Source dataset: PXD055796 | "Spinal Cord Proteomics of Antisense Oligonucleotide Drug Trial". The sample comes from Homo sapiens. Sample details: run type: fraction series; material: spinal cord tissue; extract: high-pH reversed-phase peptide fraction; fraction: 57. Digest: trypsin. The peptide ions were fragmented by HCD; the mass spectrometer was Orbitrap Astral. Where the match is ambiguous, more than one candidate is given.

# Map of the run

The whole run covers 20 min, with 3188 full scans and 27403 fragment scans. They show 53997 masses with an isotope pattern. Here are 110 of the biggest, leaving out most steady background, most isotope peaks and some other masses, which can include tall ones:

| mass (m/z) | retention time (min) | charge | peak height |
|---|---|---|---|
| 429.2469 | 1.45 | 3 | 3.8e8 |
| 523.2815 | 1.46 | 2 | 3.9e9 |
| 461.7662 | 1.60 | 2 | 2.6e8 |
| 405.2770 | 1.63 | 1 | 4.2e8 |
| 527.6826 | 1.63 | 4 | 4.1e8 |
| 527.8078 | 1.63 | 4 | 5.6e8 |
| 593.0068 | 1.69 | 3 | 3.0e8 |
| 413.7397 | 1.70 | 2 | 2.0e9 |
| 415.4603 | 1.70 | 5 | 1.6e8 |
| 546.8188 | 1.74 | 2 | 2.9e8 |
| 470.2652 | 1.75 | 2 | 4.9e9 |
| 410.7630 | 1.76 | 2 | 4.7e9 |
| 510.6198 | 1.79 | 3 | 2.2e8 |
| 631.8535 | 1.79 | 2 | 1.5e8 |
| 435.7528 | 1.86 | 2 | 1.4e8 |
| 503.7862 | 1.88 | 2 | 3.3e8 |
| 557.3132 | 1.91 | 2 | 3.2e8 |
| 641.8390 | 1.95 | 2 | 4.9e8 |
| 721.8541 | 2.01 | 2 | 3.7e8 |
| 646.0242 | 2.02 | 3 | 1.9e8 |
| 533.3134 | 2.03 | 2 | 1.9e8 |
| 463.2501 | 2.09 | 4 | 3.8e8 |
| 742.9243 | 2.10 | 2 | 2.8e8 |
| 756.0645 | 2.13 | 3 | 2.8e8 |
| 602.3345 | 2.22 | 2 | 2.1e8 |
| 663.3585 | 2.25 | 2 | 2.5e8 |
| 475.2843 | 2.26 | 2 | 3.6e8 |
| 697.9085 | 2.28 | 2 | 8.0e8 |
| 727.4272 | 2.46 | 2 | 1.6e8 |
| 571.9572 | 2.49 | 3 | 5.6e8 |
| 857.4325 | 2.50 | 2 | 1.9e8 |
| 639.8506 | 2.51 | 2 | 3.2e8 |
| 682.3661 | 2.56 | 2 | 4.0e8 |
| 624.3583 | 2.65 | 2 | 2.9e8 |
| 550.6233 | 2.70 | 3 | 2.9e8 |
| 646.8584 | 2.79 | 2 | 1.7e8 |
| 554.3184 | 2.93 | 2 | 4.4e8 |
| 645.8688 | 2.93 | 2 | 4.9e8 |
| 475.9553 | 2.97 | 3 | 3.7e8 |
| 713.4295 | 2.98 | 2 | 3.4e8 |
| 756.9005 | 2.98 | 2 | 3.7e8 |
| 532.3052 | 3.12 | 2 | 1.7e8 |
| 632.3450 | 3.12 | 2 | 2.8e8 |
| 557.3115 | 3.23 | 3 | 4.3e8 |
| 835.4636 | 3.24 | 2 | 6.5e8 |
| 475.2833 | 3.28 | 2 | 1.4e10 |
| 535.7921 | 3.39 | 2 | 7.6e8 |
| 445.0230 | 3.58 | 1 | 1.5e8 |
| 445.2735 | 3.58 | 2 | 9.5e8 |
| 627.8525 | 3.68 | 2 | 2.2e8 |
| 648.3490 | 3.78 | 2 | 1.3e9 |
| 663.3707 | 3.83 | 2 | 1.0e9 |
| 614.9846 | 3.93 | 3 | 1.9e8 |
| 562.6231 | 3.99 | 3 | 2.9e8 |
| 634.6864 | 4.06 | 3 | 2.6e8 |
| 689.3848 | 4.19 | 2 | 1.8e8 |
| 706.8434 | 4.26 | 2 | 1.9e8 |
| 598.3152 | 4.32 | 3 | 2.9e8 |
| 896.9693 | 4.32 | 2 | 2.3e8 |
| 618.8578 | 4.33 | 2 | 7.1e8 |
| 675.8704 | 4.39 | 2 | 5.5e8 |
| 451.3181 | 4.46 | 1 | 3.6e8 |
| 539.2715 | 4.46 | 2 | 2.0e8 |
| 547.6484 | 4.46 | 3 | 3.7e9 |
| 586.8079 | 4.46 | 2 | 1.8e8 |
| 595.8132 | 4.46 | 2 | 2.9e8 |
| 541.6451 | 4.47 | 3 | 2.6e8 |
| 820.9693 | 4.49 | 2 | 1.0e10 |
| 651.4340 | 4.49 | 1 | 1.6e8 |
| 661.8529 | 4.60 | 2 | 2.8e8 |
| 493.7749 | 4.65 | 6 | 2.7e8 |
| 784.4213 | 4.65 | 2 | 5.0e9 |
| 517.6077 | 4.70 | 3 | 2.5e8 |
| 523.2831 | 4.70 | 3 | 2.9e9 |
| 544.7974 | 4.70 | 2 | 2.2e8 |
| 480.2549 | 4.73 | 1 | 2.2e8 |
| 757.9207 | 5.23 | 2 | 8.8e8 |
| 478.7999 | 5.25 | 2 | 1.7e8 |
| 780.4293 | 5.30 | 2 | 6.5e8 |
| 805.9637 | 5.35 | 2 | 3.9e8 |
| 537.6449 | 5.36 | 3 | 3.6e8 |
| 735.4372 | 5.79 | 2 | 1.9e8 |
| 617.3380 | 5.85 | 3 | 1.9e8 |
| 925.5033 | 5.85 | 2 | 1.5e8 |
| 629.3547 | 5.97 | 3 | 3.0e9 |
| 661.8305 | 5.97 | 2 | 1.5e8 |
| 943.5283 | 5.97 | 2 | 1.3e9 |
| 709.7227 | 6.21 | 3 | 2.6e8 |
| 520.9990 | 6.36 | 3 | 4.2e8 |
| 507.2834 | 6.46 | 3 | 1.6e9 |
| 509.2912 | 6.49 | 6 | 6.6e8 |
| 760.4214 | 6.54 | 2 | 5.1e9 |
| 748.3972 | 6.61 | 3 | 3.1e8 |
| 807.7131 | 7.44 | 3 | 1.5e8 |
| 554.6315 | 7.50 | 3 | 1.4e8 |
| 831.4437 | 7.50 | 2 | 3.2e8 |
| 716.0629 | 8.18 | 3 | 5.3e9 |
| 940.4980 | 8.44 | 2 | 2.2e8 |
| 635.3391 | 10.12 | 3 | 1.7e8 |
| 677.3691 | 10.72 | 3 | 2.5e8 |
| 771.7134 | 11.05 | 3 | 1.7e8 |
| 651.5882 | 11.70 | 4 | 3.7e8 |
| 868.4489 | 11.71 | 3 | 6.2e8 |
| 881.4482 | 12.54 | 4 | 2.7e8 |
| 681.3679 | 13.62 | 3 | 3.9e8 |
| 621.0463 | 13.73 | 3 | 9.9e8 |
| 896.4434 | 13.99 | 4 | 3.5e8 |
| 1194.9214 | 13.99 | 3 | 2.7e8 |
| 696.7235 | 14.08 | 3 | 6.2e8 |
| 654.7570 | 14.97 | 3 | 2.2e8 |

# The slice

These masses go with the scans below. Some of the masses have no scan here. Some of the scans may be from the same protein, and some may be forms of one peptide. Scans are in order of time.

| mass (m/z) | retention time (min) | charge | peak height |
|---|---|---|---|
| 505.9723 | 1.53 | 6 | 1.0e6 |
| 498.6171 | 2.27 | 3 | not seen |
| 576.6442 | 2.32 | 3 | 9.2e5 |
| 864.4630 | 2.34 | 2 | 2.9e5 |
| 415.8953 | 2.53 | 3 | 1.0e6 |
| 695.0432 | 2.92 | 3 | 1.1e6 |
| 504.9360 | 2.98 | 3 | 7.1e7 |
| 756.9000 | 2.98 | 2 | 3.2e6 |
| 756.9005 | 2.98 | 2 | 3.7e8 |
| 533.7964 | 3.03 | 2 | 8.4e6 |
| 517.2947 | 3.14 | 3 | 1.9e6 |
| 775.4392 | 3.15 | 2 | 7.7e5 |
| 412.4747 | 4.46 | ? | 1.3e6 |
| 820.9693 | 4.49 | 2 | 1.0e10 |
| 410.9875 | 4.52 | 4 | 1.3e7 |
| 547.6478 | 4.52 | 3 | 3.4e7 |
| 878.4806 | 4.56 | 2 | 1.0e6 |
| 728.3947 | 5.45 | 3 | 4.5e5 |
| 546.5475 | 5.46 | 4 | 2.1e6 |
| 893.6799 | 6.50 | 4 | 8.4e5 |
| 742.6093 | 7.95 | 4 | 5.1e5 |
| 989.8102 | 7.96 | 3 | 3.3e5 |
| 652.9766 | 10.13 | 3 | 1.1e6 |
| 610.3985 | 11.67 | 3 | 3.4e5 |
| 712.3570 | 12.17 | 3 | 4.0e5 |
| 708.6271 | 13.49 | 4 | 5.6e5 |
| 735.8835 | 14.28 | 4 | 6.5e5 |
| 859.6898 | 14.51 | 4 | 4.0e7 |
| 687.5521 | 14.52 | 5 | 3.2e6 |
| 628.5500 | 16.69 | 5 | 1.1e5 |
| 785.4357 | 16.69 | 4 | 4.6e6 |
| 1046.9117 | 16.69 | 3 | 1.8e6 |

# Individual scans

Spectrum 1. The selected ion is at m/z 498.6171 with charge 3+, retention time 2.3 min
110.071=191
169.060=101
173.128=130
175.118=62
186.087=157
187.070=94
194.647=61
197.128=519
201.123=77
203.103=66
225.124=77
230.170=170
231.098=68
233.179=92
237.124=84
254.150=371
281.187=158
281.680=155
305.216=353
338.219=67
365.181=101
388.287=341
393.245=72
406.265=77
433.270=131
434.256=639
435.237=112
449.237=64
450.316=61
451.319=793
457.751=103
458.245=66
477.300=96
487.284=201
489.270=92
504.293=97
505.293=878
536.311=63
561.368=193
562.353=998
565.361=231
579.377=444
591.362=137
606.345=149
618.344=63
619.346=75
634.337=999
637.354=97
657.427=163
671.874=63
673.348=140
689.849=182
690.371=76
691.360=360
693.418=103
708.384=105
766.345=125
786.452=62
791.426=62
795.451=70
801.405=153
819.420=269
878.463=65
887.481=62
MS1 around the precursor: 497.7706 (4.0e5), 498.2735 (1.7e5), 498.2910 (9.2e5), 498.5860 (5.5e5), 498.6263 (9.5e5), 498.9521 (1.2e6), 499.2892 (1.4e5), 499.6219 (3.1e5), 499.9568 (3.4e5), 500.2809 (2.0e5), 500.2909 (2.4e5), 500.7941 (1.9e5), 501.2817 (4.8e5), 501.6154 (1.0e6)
Matched peaks: 451.319 [y1 +K[TMTpro]], 579.377 [y2 +Q], 457.751 [y5^2 +GFM], 433.270 [b1 +[TMTpro]-Q], 637.354 [b3 +FG], 561.368 [y2-H2O], 562.353 [y2-NH3], 281.680 [y2-NH3^2], 449.237 [y5-NH3^2], 619.346 [b3-H2O]
Possible identities: {"[TMTpro]-QFGFMQK[TMTpro]": 0.98}
From: Inositol 1,4,5-trisphosphate-gated calcium channel ITPR1 (ITPR1, Q14643)

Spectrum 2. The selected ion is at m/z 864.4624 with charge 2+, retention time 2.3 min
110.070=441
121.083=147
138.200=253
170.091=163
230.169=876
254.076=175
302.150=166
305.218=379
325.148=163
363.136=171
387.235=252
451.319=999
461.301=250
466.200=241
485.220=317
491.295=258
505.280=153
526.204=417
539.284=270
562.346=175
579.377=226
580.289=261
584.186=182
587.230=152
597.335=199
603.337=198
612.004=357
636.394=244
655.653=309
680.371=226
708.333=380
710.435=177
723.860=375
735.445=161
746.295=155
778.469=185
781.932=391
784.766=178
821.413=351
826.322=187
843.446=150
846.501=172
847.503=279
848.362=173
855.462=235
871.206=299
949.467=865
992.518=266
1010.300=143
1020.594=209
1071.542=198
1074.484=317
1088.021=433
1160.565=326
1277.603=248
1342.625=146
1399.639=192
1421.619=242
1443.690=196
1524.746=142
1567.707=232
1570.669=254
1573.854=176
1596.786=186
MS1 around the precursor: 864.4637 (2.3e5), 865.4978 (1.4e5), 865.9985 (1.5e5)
Matched peaks: 451.319 [y1 +K[TMTpro]], 579.377 [y2 +Q], 1020.594 [y6], 708.333 [b3 +[TMTpro]-C[Carbamidomethyl]DQ], 821.413 [b4 +L], 949.467 [b5 +Q], 1277.603 [b8 +AEQ], 562.346 [y2-NH3], 855.462 [precursor-H2O^2]
Possible identities: {"[TMTpro]-C[Carbamidomethyl]DQLQAEQK[TMTpro]": 0.98}
From: Tax1-binding protein 1 (TAX1BP1, Q86VP1)

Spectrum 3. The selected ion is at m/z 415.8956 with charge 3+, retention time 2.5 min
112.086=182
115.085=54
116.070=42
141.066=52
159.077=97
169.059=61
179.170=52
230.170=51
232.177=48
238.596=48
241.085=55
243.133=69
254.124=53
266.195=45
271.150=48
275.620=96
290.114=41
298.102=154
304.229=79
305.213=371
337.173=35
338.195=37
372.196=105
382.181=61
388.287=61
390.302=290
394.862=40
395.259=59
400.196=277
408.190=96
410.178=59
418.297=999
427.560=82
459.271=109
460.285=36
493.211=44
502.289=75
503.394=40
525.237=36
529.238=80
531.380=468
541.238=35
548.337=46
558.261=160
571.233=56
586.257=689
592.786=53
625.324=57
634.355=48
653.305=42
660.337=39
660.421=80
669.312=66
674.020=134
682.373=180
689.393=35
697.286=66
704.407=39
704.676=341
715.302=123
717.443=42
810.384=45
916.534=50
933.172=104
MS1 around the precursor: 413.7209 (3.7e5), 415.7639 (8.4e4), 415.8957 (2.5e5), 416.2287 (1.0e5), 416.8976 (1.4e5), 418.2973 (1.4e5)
Matched peaks: no assignments
Possible identities: no reliable match

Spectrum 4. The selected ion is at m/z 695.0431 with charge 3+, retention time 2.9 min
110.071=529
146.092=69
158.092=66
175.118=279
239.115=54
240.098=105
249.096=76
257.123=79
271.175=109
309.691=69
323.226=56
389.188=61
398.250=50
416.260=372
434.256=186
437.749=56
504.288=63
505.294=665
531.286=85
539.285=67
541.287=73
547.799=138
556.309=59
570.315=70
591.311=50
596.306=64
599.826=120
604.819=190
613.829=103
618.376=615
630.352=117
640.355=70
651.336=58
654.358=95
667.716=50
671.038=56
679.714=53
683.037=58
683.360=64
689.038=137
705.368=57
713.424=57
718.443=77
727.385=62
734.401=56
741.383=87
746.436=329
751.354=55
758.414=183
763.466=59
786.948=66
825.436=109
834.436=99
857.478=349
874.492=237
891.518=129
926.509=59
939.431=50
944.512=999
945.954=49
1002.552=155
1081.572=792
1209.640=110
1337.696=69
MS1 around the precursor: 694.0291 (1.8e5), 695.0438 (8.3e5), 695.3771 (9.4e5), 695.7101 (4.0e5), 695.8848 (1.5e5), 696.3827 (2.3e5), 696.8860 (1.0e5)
Matched peaks: 175.118 [y1 +R], 416.260 [y3 +QL], 531.286 [y4 +D], 630.352 [y5 +V], 758.414 [y6 +Q], 857.478 [y7 +V], 944.512 [y8 +S], 1081.572 [y9 +H], 541.287 [y9^2], 1209.640 [y10 +Q], 1337.696 [y11 +Q], 825.436 [y14^2 +ALQ], 434.256 [b1 +[TMTpro]-E], 505.294 [b2 +A], 618.376 [b3 +L], 746.436 [b4 +Q], 874.492 [b5 +Q], 1002.552 [b6 +Q], 570.315 [b7^2 +H], 613.829 [b8^2 +S], 727.385 [b10^2 +VQ], 834.436 [b12^2 +VD], 158.092 [y1-NH3], 271.175 [y2-NH3], 398.250 [y3-H2O], 741.383 [y6-NH3], 926.509 [y8-H2O], 596.306 [y10-H2O^2], 604.819 [b8-H2O^2], 654.358 [b9-H2O^2], 718.443 [a4], 689.038 [precursor-H2O^3], 257.123 [internal QQ], 110.071 [imm H]
Possible identities: {"[TMTpro]-EALQQQHSVQVDQLR": 0.99}
From: NF-kappa-B essential modulator (IKBKG, Q9Y6K9)

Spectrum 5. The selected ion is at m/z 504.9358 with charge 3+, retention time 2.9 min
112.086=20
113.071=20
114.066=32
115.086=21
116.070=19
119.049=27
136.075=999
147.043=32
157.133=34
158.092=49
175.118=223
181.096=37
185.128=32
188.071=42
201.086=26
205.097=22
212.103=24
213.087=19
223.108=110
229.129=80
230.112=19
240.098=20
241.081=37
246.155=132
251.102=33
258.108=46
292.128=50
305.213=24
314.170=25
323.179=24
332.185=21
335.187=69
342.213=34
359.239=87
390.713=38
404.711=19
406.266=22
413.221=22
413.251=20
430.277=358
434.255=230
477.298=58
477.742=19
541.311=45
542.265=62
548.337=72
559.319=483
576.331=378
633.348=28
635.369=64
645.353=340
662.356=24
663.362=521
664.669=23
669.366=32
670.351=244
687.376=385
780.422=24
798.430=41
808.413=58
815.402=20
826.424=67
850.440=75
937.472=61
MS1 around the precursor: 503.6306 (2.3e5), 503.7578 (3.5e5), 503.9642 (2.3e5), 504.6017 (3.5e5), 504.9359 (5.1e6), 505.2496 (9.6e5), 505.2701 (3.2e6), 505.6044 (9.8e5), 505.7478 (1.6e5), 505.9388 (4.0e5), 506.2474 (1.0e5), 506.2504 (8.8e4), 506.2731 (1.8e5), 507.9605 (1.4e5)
Matched peaks: 175.118 [y1 +R], 246.155 [y2 +A], 359.239 [y3 +L], 430.277 [y4 +A], 559.319 [y5 +E], 687.376 [y6 +Q], 850.440 [y7 +Y], 937.472 [y8 +S], 434.255 [b1 +[TMTpro]-E], 576.331 [b3 +AA], 663.362 [b4 +S], 826.424 [b5 +Y], 158.092 [y1-NH3], 229.129 [y2-NH3], 342.213 [y3-NH3], 413.251 [y4-NH3], 541.311 [y5-H2O], 669.366 [y6-H2O], 670.351 [y6-NH3], 335.187 [y6-H2O^2], 645.353 [b4-H2O], 808.413 [b5-H2O], 406.266 [a1], 477.298 [a2], 548.337 [a3], 635.369 [a4], 798.430 [a5], 157.133 [internal AL-CO], 185.128 [internal AL], 201.086 [internal EA], 212.103 [internal AAS-H2O], 223.108 [internal SY-CO], 230.112 [internal AAS], 240.098 [internal QE-H2O], 251.102 [internal SY], 258.108 [internal QE], 292.128 [internal YQ], 314.170 [internal EAL], 112.086 [imm R-NH3], 136.075 [imm Y], 305.213 [tag ion]
Possible identities: {"[TMTpro]-EAASYQEALAR": 0.99}
From: Glial fibrillary acidic protein (GFAP, P14136)

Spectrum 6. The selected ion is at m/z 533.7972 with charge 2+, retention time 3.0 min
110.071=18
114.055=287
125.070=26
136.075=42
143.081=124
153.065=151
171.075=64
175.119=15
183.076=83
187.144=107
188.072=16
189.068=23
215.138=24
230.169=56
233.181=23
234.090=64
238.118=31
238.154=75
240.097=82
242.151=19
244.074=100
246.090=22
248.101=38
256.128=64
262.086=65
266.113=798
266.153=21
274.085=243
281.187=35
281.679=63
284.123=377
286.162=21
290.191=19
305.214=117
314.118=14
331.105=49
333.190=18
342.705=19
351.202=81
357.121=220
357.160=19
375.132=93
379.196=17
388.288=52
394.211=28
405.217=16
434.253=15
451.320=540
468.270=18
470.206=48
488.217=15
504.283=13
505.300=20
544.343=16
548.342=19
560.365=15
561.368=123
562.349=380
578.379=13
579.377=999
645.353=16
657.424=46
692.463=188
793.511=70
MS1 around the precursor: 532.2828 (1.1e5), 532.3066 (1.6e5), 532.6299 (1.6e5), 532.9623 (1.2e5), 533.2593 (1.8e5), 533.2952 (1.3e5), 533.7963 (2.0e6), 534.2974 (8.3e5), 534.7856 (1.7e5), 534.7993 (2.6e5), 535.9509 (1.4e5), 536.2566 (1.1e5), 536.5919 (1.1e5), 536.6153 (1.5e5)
Matched peaks: 451.320 [y1 +K[TMTpro]], 793.511 [y5], 114.055 [b1 +[Acetyl]-A], 274.085 [b2 +C[Carbamidomethyl]], 331.105 [b3 +G], 468.270 [y6-H2O^2], 246.090 [a2], 305.214 [tag ion]
Possible identities: {"[Acetyl]-AC[Carbamidomethyl]GATLK[TMTpro]": 0.90}
From: Akirin-1 (AKIRIN1, Q9H9L7) (or a close relative)

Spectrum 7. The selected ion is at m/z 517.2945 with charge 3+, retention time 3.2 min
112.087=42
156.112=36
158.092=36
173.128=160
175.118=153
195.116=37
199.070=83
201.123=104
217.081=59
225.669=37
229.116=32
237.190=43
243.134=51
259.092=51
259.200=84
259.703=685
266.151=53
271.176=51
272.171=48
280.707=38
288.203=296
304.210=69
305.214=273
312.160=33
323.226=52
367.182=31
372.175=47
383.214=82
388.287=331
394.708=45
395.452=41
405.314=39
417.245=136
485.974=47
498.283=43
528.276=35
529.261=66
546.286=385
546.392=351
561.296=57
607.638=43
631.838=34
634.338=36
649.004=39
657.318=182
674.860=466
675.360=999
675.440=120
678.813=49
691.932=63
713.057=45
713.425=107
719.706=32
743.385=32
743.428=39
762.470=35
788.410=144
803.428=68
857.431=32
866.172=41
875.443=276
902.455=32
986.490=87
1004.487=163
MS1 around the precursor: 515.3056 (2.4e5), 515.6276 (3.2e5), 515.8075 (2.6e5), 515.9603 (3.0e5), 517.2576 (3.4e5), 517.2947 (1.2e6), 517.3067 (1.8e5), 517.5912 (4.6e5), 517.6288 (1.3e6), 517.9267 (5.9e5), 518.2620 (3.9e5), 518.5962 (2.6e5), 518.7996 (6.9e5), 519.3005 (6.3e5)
Matched peaks: 175.118 [y1 +R], 288.203 [y2 +I], 417.245 [y3 +E], 546.286 [y4 +E], 788.410 [y6 +LE], 394.708 [y6^2], 875.443 [y7 +S], 1004.487 [y8 +E], 546.392 [b2 +K[TMTpro]I], 675.440 [b3 +E], 762.470 [b4 +S], 631.838 [b8^2], 158.092 [y1-NH3], 271.176 [y2-NH3], 528.276 [y4-H2O], 529.261 [y4-NH3], 657.318 [y5-H2O], 857.431 [y7-H2O], 986.490 [y8-H2O], 405.314 [a1], 372.175 [internal LEE], 112.087 [imm R-NH3], 305.214 [tag ion]
Possible identities: {"K[TMTpro]IESLEEEIR": 0.90, "[TMTpro]-KIESLEEEIR": 0.05}
Localization is not certain.
From: Glial fibrillary acidic protein (GFAP, P14136)

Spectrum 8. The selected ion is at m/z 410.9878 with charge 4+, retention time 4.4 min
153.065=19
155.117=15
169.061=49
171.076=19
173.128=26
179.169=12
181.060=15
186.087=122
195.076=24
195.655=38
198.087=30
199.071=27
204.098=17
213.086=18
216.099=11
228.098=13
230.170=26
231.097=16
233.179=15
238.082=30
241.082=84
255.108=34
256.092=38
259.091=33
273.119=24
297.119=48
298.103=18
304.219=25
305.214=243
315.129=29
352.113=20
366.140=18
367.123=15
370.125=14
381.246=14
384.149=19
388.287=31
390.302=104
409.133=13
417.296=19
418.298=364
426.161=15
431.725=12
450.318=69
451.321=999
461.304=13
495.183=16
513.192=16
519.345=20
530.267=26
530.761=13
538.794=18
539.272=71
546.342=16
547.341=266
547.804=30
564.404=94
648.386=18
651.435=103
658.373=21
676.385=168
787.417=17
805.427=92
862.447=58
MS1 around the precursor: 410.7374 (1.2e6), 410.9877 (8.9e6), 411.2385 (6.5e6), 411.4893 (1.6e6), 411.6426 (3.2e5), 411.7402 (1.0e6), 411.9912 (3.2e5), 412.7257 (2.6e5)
Matched peaks: 451.321 [y1 +K[TMTpro]], 564.404 [y2 +L], 651.435 [y3 +S], 547.804 [y7^2], 418.298 [b1 +[TMTpro]-L], 547.341 [b2 +E], 676.385 [b3 +E], 805.427 [b4 +E], 862.447 [b5 +G], 381.246 [y4-H2O^2], 538.794 [y7-H2O^2], 658.373 [b3-H2O], 787.417 [b4-H2O], 390.302 [a1], 519.345 [a2], 648.386 [a3], 186.087 [internal GQ], 198.087 [internal QS-H2O], 216.099 [internal QS], 231.097 [internal EE-CO], 241.082 [internal EE-H2O], 255.108 [internal GQS-H2O], 259.091 [internal EE], 273.119 [internal GQS], 297.119 [internal EGQ-H2O], 315.129 [internal EGQ], 305.214 [tag ion]
Possible identities: {"[TMTpro]-LEEEGQSLK[TMTpro]": 0.99}
From: Glial fibrillary acidic protein (GFAP, P14136)

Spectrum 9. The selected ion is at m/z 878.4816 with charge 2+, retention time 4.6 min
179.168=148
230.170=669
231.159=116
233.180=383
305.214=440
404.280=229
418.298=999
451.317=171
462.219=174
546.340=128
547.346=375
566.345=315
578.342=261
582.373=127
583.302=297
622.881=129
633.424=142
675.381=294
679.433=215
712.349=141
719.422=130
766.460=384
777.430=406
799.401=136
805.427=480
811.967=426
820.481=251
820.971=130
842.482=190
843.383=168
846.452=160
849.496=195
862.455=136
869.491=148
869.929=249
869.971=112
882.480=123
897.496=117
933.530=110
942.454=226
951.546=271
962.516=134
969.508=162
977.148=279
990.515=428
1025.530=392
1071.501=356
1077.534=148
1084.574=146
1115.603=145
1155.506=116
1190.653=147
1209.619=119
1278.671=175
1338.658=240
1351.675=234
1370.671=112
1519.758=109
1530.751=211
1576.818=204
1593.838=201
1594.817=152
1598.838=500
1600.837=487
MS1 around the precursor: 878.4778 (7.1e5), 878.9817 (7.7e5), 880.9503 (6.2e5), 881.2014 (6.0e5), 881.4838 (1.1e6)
Compared with scan 8, this peptide measures about 115.03 Da heavier. Recurring here: that scan's b1, b2, b4 and b5. Shifted by that mass: that scan's y1 to 566.345 (y2 here), y2 to 679.433 (y3 here), y3 to 766.460 (y4 here).
Matched peaks: 566.345 [y2 +K[TMTpro]D], 679.433 [y3 +L], 766.460 [y4 +S], 951.546 [y6 +GQ], 1209.619 [y8 +EE], 1338.658 [y9 +E], 418.298 [b1 +[TMTpro]-L], 547.346 [b2 +E], 805.427 [b4 +EE], 862.455 [b5 +G], 990.515 [b6 +Q], 1077.534 [b7 +S], 811.967 [b9^2 +LK[TMTpro]], 933.530 [y6-H2O], 777.430 [a4], 962.516 [a6], 869.491 [precursor-H2O^2], 869.971 [precursor-NH3^2], 633.424 [internal SLK[TMTpro]], 305.214 [tag ion]
Possible identities: {"[TMTpro]-LEEEGQSLK[TMTpro]D": 0.99}
From: Glial fibrillary acidic protein (GFAP, P14136)

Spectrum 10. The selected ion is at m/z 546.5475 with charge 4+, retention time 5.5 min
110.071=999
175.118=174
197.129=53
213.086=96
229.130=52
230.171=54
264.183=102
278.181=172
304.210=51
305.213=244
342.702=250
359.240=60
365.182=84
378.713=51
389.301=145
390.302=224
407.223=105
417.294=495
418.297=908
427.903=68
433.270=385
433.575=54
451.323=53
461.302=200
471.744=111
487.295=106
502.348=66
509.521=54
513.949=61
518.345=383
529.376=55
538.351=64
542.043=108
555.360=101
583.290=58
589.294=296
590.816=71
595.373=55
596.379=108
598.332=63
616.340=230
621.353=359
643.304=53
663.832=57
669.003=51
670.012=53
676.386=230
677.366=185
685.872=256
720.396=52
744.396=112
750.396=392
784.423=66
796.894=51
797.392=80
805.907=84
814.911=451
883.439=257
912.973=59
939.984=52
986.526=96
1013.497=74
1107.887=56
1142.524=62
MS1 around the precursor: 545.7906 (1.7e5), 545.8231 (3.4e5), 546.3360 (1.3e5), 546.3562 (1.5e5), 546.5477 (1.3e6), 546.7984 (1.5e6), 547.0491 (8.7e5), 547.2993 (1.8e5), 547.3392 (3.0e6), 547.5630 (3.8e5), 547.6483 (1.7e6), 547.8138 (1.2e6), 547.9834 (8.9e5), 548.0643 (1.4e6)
Matched peaks: 175.118 [y1 +R], 359.240 [y3 +LA], 487.295 [y4 +Q], 616.340 [y5 +E], 744.396 [y6 +Q], 986.526 [y8 +EL], 621.353 [y10^2 +VR], 685.872 [y11^2 +E], 750.396 [y12^2 +E], 814.911 [y13^2 +E], 883.439 [y14^2 +H], 589.294 [y14^3], 418.297 [b1 +[TMTpro]-I], 555.360 [b2 +H], 278.181 [b2^2], 342.702 [b3^2 +E], 407.223 [b4^2 +E], 471.744 [b5^2 +E], 720.396 [b9^2], 784.423 [b10^2 +Q], 912.973 [b12^2 +EQ], 229.130 [y2-NH3], 598.332 [y5-H2O], 677.366 [y11-NH3^2], 805.907 [y13-H2O^2], 590.816 [b7-NH3^2], 390.302 [a1], 542.043 [precursor-H2O^4], 110.071 [imm H], 305.213 [tag ion]
Possible identities: {"[TMTpro]-IHEEEVRELQEQLAR": 0.99}
From: Glial fibrillary acidic protein (GFAP, P14136)

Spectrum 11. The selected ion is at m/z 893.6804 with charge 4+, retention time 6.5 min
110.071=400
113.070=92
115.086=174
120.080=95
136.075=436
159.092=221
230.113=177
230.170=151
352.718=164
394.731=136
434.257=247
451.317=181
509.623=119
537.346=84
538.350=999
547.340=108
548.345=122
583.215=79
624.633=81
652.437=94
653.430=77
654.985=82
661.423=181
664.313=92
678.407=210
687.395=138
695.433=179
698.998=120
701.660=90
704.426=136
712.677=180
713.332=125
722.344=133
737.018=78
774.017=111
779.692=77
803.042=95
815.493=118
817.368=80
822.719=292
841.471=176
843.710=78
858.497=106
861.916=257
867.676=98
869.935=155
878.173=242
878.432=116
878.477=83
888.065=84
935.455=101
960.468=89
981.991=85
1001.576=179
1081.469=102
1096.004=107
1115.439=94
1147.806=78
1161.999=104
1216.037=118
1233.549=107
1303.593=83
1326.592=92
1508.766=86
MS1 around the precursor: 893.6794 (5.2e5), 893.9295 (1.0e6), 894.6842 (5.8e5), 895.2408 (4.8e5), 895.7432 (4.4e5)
Matched peaks: 451.317 [y1 +K[TMTpro]], 538.350 [y2 +S], 695.433 [y3 +R[Deamidated]], 858.497 [y4 +Y], 434.257 [b1 +[TMTpro]-E], 547.340 [b2 +I], 678.407 [y3-NH3], 841.471 [y4-NH3], 110.071 [imm H], 136.075 [imm Y], 159.092 [imm W]
Possible identities: {"[TMTpro]-EIRTQYEAM[Oxidation]ASSNMHEAEEWYR[Deamidated]SK[TMTpro]": 0.40}
From: Glial fibrillary acidic protein (GFAP, P14136), if the peptide is right

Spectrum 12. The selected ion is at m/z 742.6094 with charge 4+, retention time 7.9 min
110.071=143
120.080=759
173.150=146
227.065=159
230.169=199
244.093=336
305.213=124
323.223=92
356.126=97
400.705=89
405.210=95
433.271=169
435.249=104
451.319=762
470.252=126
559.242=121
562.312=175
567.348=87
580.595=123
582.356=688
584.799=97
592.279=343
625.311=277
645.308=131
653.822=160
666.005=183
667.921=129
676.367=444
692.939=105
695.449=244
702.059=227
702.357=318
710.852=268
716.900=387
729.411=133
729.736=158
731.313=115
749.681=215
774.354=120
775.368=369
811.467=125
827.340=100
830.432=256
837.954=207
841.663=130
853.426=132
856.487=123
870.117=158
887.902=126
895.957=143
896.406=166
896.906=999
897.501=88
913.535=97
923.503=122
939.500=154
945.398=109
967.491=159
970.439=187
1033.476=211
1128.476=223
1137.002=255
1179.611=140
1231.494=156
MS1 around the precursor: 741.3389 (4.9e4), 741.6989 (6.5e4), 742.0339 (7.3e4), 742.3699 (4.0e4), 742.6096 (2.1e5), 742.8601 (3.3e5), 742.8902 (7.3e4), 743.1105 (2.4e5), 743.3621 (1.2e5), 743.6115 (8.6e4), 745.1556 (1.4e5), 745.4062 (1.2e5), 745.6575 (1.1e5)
Matched peaks: 451.319 [y1 +K[TMTpro]], 582.356 [y2 +M], 695.449 [y3 +L], 897.501 [y5 +SD], 433.271 [b1 +[TMTpro]-Q], 562.312 [b2 +E], 676.367 [b3 +N], 830.432 [b5 +PG], 967.491 [b6 +H], 625.311 [b10^2], 653.822 [b11^2 +G], 710.852 [b13^2 +GG], 775.368 [b14^2 +E], 896.906 [b16^2 +QD], 970.439 [b17^2 +F], 1137.002 [b20^2 +MSD], 645.308 [b11-NH3^2], 887.902 [b16-H2O^2], 1128.476 [b20-NH3^2], 939.500 [a6], 244.093 [internal EN], 110.071 [imm H], 120.080 [imm F], 305.213 [tag ion]
Possible identities: {"[TMTpro]-QENPGHPGGAGGGEQDFMSDLMK[TMTpro]": 0.99}
From: Amyloid beta A4 precursor protein-binding family B member 1-interacting protein (APBB1IP, Q7Z5R6)

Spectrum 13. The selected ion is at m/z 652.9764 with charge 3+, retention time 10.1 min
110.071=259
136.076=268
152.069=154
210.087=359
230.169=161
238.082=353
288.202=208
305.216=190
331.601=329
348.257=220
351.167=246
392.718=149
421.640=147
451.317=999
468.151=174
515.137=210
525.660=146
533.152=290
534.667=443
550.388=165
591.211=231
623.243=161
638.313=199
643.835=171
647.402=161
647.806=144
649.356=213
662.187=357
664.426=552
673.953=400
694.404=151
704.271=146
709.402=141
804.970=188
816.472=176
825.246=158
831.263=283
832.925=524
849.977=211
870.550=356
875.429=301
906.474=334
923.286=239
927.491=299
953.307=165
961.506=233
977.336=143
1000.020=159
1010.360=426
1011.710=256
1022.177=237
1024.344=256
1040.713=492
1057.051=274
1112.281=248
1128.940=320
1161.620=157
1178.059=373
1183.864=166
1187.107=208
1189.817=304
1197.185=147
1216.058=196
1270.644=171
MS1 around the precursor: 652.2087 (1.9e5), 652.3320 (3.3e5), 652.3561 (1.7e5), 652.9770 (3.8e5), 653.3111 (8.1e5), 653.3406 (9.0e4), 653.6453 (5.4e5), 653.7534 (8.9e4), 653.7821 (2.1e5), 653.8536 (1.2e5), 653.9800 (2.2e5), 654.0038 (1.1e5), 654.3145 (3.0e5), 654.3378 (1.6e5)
Matched peaks: no assignments
Possible identities: no confident match

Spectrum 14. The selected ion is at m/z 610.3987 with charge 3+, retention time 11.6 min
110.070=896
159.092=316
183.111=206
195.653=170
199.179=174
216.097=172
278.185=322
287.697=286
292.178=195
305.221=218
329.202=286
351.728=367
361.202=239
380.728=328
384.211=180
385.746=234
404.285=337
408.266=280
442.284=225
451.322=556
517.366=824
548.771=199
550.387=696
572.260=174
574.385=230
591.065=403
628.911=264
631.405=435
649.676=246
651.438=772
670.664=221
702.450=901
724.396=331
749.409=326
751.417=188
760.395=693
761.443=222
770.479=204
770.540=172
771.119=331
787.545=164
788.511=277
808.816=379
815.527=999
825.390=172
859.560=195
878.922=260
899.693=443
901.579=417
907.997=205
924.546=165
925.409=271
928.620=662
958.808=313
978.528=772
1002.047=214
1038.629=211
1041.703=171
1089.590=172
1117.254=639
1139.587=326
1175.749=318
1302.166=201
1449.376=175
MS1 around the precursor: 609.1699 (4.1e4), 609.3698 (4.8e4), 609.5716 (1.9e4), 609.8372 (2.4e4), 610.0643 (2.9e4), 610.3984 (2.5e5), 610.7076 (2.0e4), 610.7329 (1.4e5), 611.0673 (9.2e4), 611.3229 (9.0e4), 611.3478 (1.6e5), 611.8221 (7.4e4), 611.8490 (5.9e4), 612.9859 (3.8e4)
Matched peaks: 451.322 [y1 +K[TMTpro]], 550.387 [y2 +V], 651.438 [y3 +T], 901.579 [y5 +LH], 404.285 [b1 +[TMTpro]-V], 517.366 [b2 +I], 574.385 [b3 +G], 702.450 [b4 +Q], 815.527 [b5 +L], 928.620 [b6 +L], 1041.703 [b7 +L], 770.479 [y4-H2O], 385.746 [y4-H2O^2], 442.284 [y5-H2O^2], 631.405 [b9-H2O^2], 110.070 [imm H]
Possible identities: {"[TMTpro]-VIGQLLLHTVK[TMTpro]": 0.99}
From: E3 ubiquitin-protein ligase RNF149 (RNF149, Q8NC42)

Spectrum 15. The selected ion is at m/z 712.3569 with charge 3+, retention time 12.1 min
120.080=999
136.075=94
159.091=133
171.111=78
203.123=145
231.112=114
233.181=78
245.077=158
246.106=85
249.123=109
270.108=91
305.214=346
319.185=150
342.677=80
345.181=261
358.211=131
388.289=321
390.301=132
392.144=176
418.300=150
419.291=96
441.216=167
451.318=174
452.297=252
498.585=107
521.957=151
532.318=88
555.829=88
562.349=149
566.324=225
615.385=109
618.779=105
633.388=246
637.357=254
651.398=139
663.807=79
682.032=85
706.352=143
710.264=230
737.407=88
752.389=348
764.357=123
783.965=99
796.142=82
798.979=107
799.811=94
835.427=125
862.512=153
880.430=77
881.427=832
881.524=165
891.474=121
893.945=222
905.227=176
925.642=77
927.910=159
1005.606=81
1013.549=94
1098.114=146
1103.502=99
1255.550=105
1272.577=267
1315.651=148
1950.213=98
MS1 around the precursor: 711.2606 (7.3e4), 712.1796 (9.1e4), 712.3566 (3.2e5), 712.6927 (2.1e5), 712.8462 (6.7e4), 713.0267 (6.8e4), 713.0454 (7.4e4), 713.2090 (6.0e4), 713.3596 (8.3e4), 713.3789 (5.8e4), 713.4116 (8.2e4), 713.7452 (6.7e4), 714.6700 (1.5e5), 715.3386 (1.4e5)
Matched peaks: 451.318 [y1 +K[TMTpro]], 562.349 [y2 +E[Dehydrated]], 633.388 [y3 +A], 566.324 [b2 +[TMTpro]-FN], 637.357 [b3 +A], 752.389 [b4 +D], 881.427 [b5 +E], 1272.577 [b8 +FED], 615.385 [y3-H2O], 1255.550 [b8-NH3], 706.352 [precursor-H2O^3], 392.144 [internal DEF], 120.080 [imm F], 305.214 [tag ion]
Possible identities: {"[TMTpro]-FNADEFEDMVAE[Dehydrated]K[TMTpro]": 0.85}
From: Large ribosomal subunit protein uL16 (RPL10, P27635)

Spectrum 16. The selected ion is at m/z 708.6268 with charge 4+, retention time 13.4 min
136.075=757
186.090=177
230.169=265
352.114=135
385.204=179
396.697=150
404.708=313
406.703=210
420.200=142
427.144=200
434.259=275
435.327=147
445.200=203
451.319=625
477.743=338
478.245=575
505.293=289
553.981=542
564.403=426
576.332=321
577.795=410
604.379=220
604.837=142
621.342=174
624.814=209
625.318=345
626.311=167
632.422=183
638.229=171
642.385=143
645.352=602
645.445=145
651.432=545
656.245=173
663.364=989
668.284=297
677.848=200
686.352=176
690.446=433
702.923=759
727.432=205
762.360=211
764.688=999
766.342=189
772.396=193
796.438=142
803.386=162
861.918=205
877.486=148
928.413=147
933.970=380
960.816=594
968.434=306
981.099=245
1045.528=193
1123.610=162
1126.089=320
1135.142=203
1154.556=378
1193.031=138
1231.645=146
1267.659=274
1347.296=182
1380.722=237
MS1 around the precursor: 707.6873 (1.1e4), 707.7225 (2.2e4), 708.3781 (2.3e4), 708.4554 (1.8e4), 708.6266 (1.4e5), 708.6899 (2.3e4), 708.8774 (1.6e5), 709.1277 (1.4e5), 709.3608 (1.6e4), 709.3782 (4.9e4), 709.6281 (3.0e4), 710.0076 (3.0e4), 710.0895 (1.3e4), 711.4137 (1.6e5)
Relative to scan 8, the neutral mass is about 1190.56 Da heavier. The peaks in common include scan 8's y1, y2 and y3.
Matched peaks: 451.319 [y1 +K[TMTpro]], 564.403 [y2 +L], 651.432 [y3 +S], 434.259 [b1 +[TMTpro]-E], 505.293 [b2 +A], 576.332 [b3 +A], 663.364 [b4 +S], 1154.556 [b8], 1267.659 [b9 +L], 645.352 [b4-H2O], 136.075 [imm Y]
Possible identities: {"[TMTpro]-EAASYQEALARLEEEGQ[Deamidated]SLK[TMTpro]": 0.70, "[TMTpro]-EAASYQ[Deamidated]EALARLEEEGQSLK[TMTpro]": 0.10, "[TMTpro]-EAASYQEALARLEEEGQSLK[TMTpro] at M+1": 0.05}
The 1 Da shift has two readings: isotope or deamidation.
From: Glial fibrillary acidic protein (GFAP, P14136)

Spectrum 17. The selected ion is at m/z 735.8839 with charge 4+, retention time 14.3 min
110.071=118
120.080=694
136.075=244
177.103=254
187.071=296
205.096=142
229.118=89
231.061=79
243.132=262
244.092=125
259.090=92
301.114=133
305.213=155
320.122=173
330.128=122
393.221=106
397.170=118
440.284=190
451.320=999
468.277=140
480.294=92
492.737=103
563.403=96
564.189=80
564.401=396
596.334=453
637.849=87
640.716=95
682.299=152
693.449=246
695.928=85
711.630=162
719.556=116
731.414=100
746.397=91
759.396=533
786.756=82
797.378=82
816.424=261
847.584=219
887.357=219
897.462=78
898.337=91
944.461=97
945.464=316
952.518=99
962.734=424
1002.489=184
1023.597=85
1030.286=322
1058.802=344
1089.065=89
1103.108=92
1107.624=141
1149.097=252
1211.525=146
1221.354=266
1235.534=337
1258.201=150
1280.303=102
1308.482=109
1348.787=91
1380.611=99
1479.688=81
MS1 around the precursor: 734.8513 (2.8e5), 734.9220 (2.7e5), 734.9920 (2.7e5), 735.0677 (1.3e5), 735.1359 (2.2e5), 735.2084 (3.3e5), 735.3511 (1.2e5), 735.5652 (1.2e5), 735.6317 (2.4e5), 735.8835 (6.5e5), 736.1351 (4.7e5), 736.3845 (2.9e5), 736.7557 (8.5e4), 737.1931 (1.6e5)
Matched peaks: 451.320 [y1 +K[TMTpro]], 564.401 [y2 +L], 693.449 [y3 +E], 1107.624 [y7], 1348.787 [y9 +IQ], 731.414 [y10^2 +I], 468.277 [b1 +[TMTpro]-Y], 596.334 [b3 +AG], 759.396 [b4 +Y], 816.424 [b5 +G], 945.464 [b6 +E], 1002.489 [b7 +G], 440.284 [a1], 177.103 [internal GF-CO], 187.071 [internal GE], 205.096 [internal GF], 229.118 [internal DL], 231.061 [internal DD], 243.132 [internal LE], 244.092 [internal GEG], 259.090 [internal EE], 301.114 [internal QGD], 320.122 [internal GFD], 330.128 [internal DDV], 120.080 [imm F], 136.075 [imm Y], 305.213 [tag ion]
Possible identities: {"[TMTpro]-YAGYGEGFDDVIIQGDLEELK[TMTpro] at M+1": 0.99}
From: Apoptosis-inducing factor 3 (AIFM3, Q96NN9)

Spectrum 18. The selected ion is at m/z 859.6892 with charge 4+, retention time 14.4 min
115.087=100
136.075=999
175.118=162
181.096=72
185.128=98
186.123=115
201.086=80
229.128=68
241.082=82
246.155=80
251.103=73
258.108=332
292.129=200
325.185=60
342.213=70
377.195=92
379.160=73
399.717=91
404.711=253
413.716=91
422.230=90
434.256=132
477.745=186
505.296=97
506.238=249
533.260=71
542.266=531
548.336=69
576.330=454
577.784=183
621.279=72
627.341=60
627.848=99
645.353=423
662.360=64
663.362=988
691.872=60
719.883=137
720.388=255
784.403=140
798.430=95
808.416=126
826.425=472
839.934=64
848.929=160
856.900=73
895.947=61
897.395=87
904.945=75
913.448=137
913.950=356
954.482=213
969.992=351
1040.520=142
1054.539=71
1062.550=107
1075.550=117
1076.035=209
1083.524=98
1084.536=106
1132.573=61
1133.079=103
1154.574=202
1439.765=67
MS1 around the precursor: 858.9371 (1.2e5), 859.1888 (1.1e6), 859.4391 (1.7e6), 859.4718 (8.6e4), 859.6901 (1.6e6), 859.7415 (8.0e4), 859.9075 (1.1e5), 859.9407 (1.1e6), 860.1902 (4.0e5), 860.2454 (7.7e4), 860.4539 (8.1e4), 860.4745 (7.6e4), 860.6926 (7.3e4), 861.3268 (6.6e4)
Matched peaks: 175.118 [y1 +R], 246.155 [y2 +A], 377.195 [y3 +M], 506.238 [y4 +E], 627.341 [y8^2], 719.883 [y10^2 +GQ], 784.403 [y11^2 +E], 848.929 [y12^2 +E], 913.448 [y13^2 +E], 969.992 [y14^2 +L], 434.256 [b1 +[TMTpro]-E], 505.296 [b2 +A], 576.330 [b3 +A], 663.362 [b4 +S], 826.425 [b5 +Y], 954.482 [b6 +Q], 1083.524 [b7 +E], 1154.574 [b8 +A], 229.128 [y2-NH3], 645.353 [b4-H2O], 808.416 [b5-H2O], 548.336 [a3], 798.430 [a5], 185.128 [internal AL], 201.086 [internal EA], 251.103 [internal SY], 258.108 [internal QE], 292.129 [internal YQ], 379.160 [internal SYQ], 136.075 [imm Y], 627.848 [y8^2 isotope], 720.388 [y10^2 isotope], 913.950 [y13^2 isotope], 1084.536 [b7 isotope]
Possible identities: {"[TMTpro]-EAASYQEALARLEEEGQSLK[TMTpro]DEMAR at M+3": 0.90}
From: Glial fibrillary acidic protein (GFAP, P14136)

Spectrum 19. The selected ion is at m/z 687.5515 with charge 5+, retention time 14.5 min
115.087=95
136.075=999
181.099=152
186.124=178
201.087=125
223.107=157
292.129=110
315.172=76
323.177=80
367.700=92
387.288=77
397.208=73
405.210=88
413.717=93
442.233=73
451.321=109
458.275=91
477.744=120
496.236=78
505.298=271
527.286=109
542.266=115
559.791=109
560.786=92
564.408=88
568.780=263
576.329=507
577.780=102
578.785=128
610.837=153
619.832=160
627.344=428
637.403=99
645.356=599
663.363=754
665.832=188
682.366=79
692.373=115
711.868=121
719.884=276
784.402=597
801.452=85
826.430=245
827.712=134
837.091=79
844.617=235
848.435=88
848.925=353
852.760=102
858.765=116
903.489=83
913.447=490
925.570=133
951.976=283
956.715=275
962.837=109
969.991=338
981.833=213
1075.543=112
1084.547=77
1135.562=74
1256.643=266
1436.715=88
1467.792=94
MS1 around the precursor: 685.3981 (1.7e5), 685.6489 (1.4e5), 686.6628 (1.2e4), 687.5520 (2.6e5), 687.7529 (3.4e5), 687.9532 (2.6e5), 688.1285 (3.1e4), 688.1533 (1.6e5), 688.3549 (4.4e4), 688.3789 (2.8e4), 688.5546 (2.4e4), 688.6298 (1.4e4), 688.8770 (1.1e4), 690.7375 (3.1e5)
Matched peaks: 527.286 [y6^2], 627.344 [y8^2 +SL], 719.884 [y10^2 +GQ], 784.402 [y11^2 +E], 848.925 [y12^2 +E], 913.447 [y13^2 +E], 969.991 [y14^2 +L], 505.298 [b2 +[TMTpro]-EA], 576.329 [b3 +A], 663.363 [b4 +S], 826.430 [b5 +Y], 682.366 [y9-H2O^2], 645.356 [b4-H2O], 201.087 [internal EA], 292.129 [internal YQ], 136.075 [imm Y]
Possible identities: {"[TMTpro]-EAASYQEALARLEEEGQSLK[TMTpro]DEMAR at M+1": 0.75, "[TMTpro]-EAASYQ[Deamidated]EALARLEEEGQSLK[TMTpro]DEMAR": 0.15}
The 1 Da shift has two readings: isotope or deamidation.
From: Glial fibrillary acidic protein (GFAP, P14136)

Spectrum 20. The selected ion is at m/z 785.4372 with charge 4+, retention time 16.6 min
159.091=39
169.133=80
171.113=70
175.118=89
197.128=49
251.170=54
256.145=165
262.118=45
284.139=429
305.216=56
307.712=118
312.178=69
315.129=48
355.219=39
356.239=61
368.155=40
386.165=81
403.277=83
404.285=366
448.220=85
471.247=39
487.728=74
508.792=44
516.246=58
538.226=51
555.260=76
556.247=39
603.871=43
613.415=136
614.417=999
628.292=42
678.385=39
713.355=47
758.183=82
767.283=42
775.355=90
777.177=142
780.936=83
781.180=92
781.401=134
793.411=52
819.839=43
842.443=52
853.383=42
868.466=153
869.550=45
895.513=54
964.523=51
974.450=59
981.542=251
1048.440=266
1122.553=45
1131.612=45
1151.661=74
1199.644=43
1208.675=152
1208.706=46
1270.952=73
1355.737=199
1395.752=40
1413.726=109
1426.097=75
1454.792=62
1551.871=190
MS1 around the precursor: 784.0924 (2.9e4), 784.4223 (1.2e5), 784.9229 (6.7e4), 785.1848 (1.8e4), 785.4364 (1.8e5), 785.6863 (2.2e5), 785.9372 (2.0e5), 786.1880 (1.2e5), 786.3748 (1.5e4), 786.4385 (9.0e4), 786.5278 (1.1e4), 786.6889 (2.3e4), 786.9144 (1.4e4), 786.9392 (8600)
Matched peaks: 175.118 [y1 +R], 312.178 [y2 +H], 555.260 [y4 +NE], 868.466 [y7 +SLI], 981.542 [y8 +L], 1151.661 [y10 +GI], 1208.675 [y11 +G], 1355.737 [y12 +F], 678.385 [y12^2], 1454.792 [y13 +V], 1551.871 [y14 +P], 842.443 [y24^3], 404.285 [b1 +[TMTpro]-V], 614.417 [b3 +PI], 538.226 [y4-NH3], 964.523 [y8-NH3], 780.936 [precursor-H2O^4], 781.180 [precursor-NH3^4], 169.133 [internal PV-CO], 171.113 [internal GI], 197.128 [internal PV], 256.145 [internal PW-CO], 262.118 [internal FGG], 284.139 [internal PW], 159.091 [imm W], 305.216 [tag ion]
Possible identities: {"[TMTpro]-VPIPWVSGTSASTPVFGGILSLINEHR": 0.90}
From: Tripeptidyl-peptidase 1 (TPP1, O14773)

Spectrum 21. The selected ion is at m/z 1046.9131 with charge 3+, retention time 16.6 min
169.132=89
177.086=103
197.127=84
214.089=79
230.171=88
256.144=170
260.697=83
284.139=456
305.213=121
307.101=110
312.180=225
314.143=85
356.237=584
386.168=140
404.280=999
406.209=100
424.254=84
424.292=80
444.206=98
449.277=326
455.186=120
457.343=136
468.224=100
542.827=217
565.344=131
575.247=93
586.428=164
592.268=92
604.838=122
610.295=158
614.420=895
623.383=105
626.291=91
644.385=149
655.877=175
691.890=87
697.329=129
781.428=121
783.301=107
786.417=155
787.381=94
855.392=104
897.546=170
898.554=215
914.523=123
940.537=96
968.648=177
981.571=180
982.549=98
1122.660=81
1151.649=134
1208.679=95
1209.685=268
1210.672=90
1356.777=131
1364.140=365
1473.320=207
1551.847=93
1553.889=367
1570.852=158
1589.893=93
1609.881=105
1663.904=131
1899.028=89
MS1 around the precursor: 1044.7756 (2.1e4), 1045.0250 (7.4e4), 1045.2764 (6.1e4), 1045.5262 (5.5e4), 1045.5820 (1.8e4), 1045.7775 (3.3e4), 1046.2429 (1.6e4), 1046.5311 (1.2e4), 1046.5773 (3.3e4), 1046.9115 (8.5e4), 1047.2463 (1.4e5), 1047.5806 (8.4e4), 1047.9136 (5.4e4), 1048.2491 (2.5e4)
The same neutral mass as scan 20, in a different charge state and at about the same time. Shared peaks include scan 20's b1, b3, y2, y10, y11 and y14.
Matched peaks: 312.180 [y2 +HR], 781.428 [y6], 1151.649 [y10], 1208.679 [y11 +G], 604.838 [y11^2], 1551.847 [y14 +PVF], 404.280 [b1 +[TMTpro]-V], 614.420 [b3 +PI], 897.546 [b5 +PW], 1122.660 [b8-H2O], 586.428 [a3], 305.213 [tag ion]
Possible identities: {"[TMTpro]-VPIPWVSGTSASTPVFGGILSLINEHR": 0.90}
From: Tripeptidyl-peptidase 1 (TPP1, O14773)

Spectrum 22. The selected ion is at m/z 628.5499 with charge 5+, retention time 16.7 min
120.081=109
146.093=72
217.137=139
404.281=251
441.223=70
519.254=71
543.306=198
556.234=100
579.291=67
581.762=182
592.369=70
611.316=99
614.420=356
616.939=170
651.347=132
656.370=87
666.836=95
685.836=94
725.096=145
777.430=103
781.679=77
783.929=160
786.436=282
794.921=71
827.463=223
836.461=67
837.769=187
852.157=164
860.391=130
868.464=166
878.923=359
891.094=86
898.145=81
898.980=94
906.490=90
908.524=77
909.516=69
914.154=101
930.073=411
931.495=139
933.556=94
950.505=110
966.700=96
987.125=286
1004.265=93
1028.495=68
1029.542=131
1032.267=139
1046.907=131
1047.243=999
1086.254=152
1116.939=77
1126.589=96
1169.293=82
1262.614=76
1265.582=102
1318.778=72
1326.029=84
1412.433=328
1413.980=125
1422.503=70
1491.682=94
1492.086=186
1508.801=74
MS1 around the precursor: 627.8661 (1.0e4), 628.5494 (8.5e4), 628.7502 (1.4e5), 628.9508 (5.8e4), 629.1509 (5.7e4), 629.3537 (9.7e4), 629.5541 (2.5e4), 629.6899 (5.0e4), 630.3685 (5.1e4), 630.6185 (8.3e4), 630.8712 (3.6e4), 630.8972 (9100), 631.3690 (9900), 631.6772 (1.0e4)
The same neutral mass as scan 20, at another charge and at about the same time. The peaks in common include scan 20's b1, b3 and y7.
Matched peaks: 441.223 [y3 +EHR], 868.464 [y7], 404.281 [b1 +[TMTpro]-V], 614.420 [b3 +PI], 1046.907 [precursor^3], 120.081 [imm F]
Possible identities: {"[TMTpro]-VPIPWVSGTSASTPVFGGILSLINEHR": 0.60}
From: Tripeptidyl-peptidase 1 (TPP1, O14773), if the peptide is right

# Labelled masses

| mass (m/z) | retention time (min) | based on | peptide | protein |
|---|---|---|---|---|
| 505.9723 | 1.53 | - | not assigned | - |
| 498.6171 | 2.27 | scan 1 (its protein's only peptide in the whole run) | [TMTpro]-QFGFMQK[TMTpro] | ITPR1 (rests on one peptide) |
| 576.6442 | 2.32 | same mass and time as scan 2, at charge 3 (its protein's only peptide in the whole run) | [TMTpro]-C[Carbamidomethyl]DQLQAEQK[TMTpro] | TAX1BP1 (rests on one peptide) |
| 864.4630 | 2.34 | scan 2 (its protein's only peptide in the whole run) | [TMTpro]-C[Carbamidomethyl]DQLQAEQK[TMTpro] | TAX1BP1 (rests on one peptide) |
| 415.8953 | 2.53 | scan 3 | not assigned | - |
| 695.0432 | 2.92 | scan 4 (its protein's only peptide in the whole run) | [TMTpro]-EALQQQHSVQVDQLR | IKBKG (rests on one peptide) |
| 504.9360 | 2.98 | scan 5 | [TMTpro]-EAASYQEALAR | GFAP |
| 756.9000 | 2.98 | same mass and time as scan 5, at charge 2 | [TMTpro]-EAASYQEALAR | GFAP |
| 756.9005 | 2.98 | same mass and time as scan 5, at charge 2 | [TMTpro]-EAASYQEALAR | GFAP |
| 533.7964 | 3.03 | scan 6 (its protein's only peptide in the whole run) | [Acetyl]-AC[Carbamidomethyl]GATLK[TMTpro] | AKIRIN1 (or a close relative) (rests on one peptide) |
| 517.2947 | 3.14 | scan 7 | K[TMTpro]IESLEEEIR (site uncertain) | GFAP |
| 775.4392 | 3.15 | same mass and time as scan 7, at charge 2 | K[TMTpro]IESLEEEIR (site uncertain) | GFAP |
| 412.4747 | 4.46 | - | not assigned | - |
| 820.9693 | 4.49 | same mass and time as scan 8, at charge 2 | [TMTpro]-LEEEGQSLK[TMTpro] | GFAP |
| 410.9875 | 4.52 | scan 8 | [TMTpro]-LEEEGQSLK[TMTpro] | GFAP |
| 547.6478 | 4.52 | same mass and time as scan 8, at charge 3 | [TMTpro]-LEEEGQSLK[TMTpro] | GFAP |
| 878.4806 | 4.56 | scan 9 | [TMTpro]-LEEEGQSLK[TMTpro]D | GFAP |
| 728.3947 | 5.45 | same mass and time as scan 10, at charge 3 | [TMTpro]-IHEEEVRELQEQLAR | GFAP |
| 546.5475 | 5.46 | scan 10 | [TMTpro]-IHEEEVRELQEQLAR | GFAP |
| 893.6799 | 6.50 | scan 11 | [TMTpro]-EIRTQYEAM[Oxidation]ASSNMHEAEEWYR[Deamidated]SK[TMTpro] (only a guess) | GFAP, if the peptide is right |
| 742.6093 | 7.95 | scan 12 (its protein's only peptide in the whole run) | [TMTpro]-QENPGHPGGAGGGEQDFMSDLMK[TMTpro] | APBB1IP (rests on one peptide) |
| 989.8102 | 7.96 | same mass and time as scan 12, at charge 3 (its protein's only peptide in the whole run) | [TMTpro]-QENPGHPGGAGGGEQDFMSDLMK[TMTpro] | APBB1IP (rests on one peptide) |
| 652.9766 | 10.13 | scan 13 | not assigned | - |
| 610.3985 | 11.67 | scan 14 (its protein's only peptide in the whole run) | [TMTpro]-VIGQLLLHTVK[TMTpro] | RNF149 (rests on one peptide) |
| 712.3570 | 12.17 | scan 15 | [TMTpro]-FNADEFEDMVAE[Dehydrated]K[TMTpro] | RPL10 |
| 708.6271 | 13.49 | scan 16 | [TMTpro]-EAASYQEALARLEEEGQ[Deamidated]SLK[TMTpro] (uncertain) | GFAP |
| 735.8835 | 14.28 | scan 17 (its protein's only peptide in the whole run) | [TMTpro]-YAGYGEGFDDVIIQGDLEELK[TMTpro] at M+1 | AIFM3 (rests on one peptide) |
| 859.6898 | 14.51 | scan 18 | [TMTpro]-EAASYQEALARLEEEGQSLK[TMTpro]DEMAR at M+3 | GFAP |
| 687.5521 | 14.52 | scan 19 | [TMTpro]-EAASYQEALARLEEEGQSLK[TMTpro]DEMAR at M+1 (uncertain) | GFAP |
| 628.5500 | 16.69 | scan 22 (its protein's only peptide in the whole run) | [TMTpro]-VPIPWVSGTSASTPVFGGILSLINEHR (uncertain) | TPP1, if the peptide is right (rests on one peptide) |
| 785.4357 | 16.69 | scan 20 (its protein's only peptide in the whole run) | [TMTpro]-VPIPWVSGTSASTPVFGGILSLINEHR | TPP1 (rests on one peptide) |
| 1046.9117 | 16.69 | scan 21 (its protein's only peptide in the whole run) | [TMTpro]-VPIPWVSGTSASTPVFGGILSLINEHR | TPP1 (rests on one peptide) |

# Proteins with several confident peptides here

- Scans 5, 7, 8, 9, 10, 16, 18 and 19: 7 peptides of Glial fibrillary acidic protein (GFAP, P14136). These scans cover residues 189-198, 203-217 and 320-344 of its 432 residues. Scan 11 may belong here too.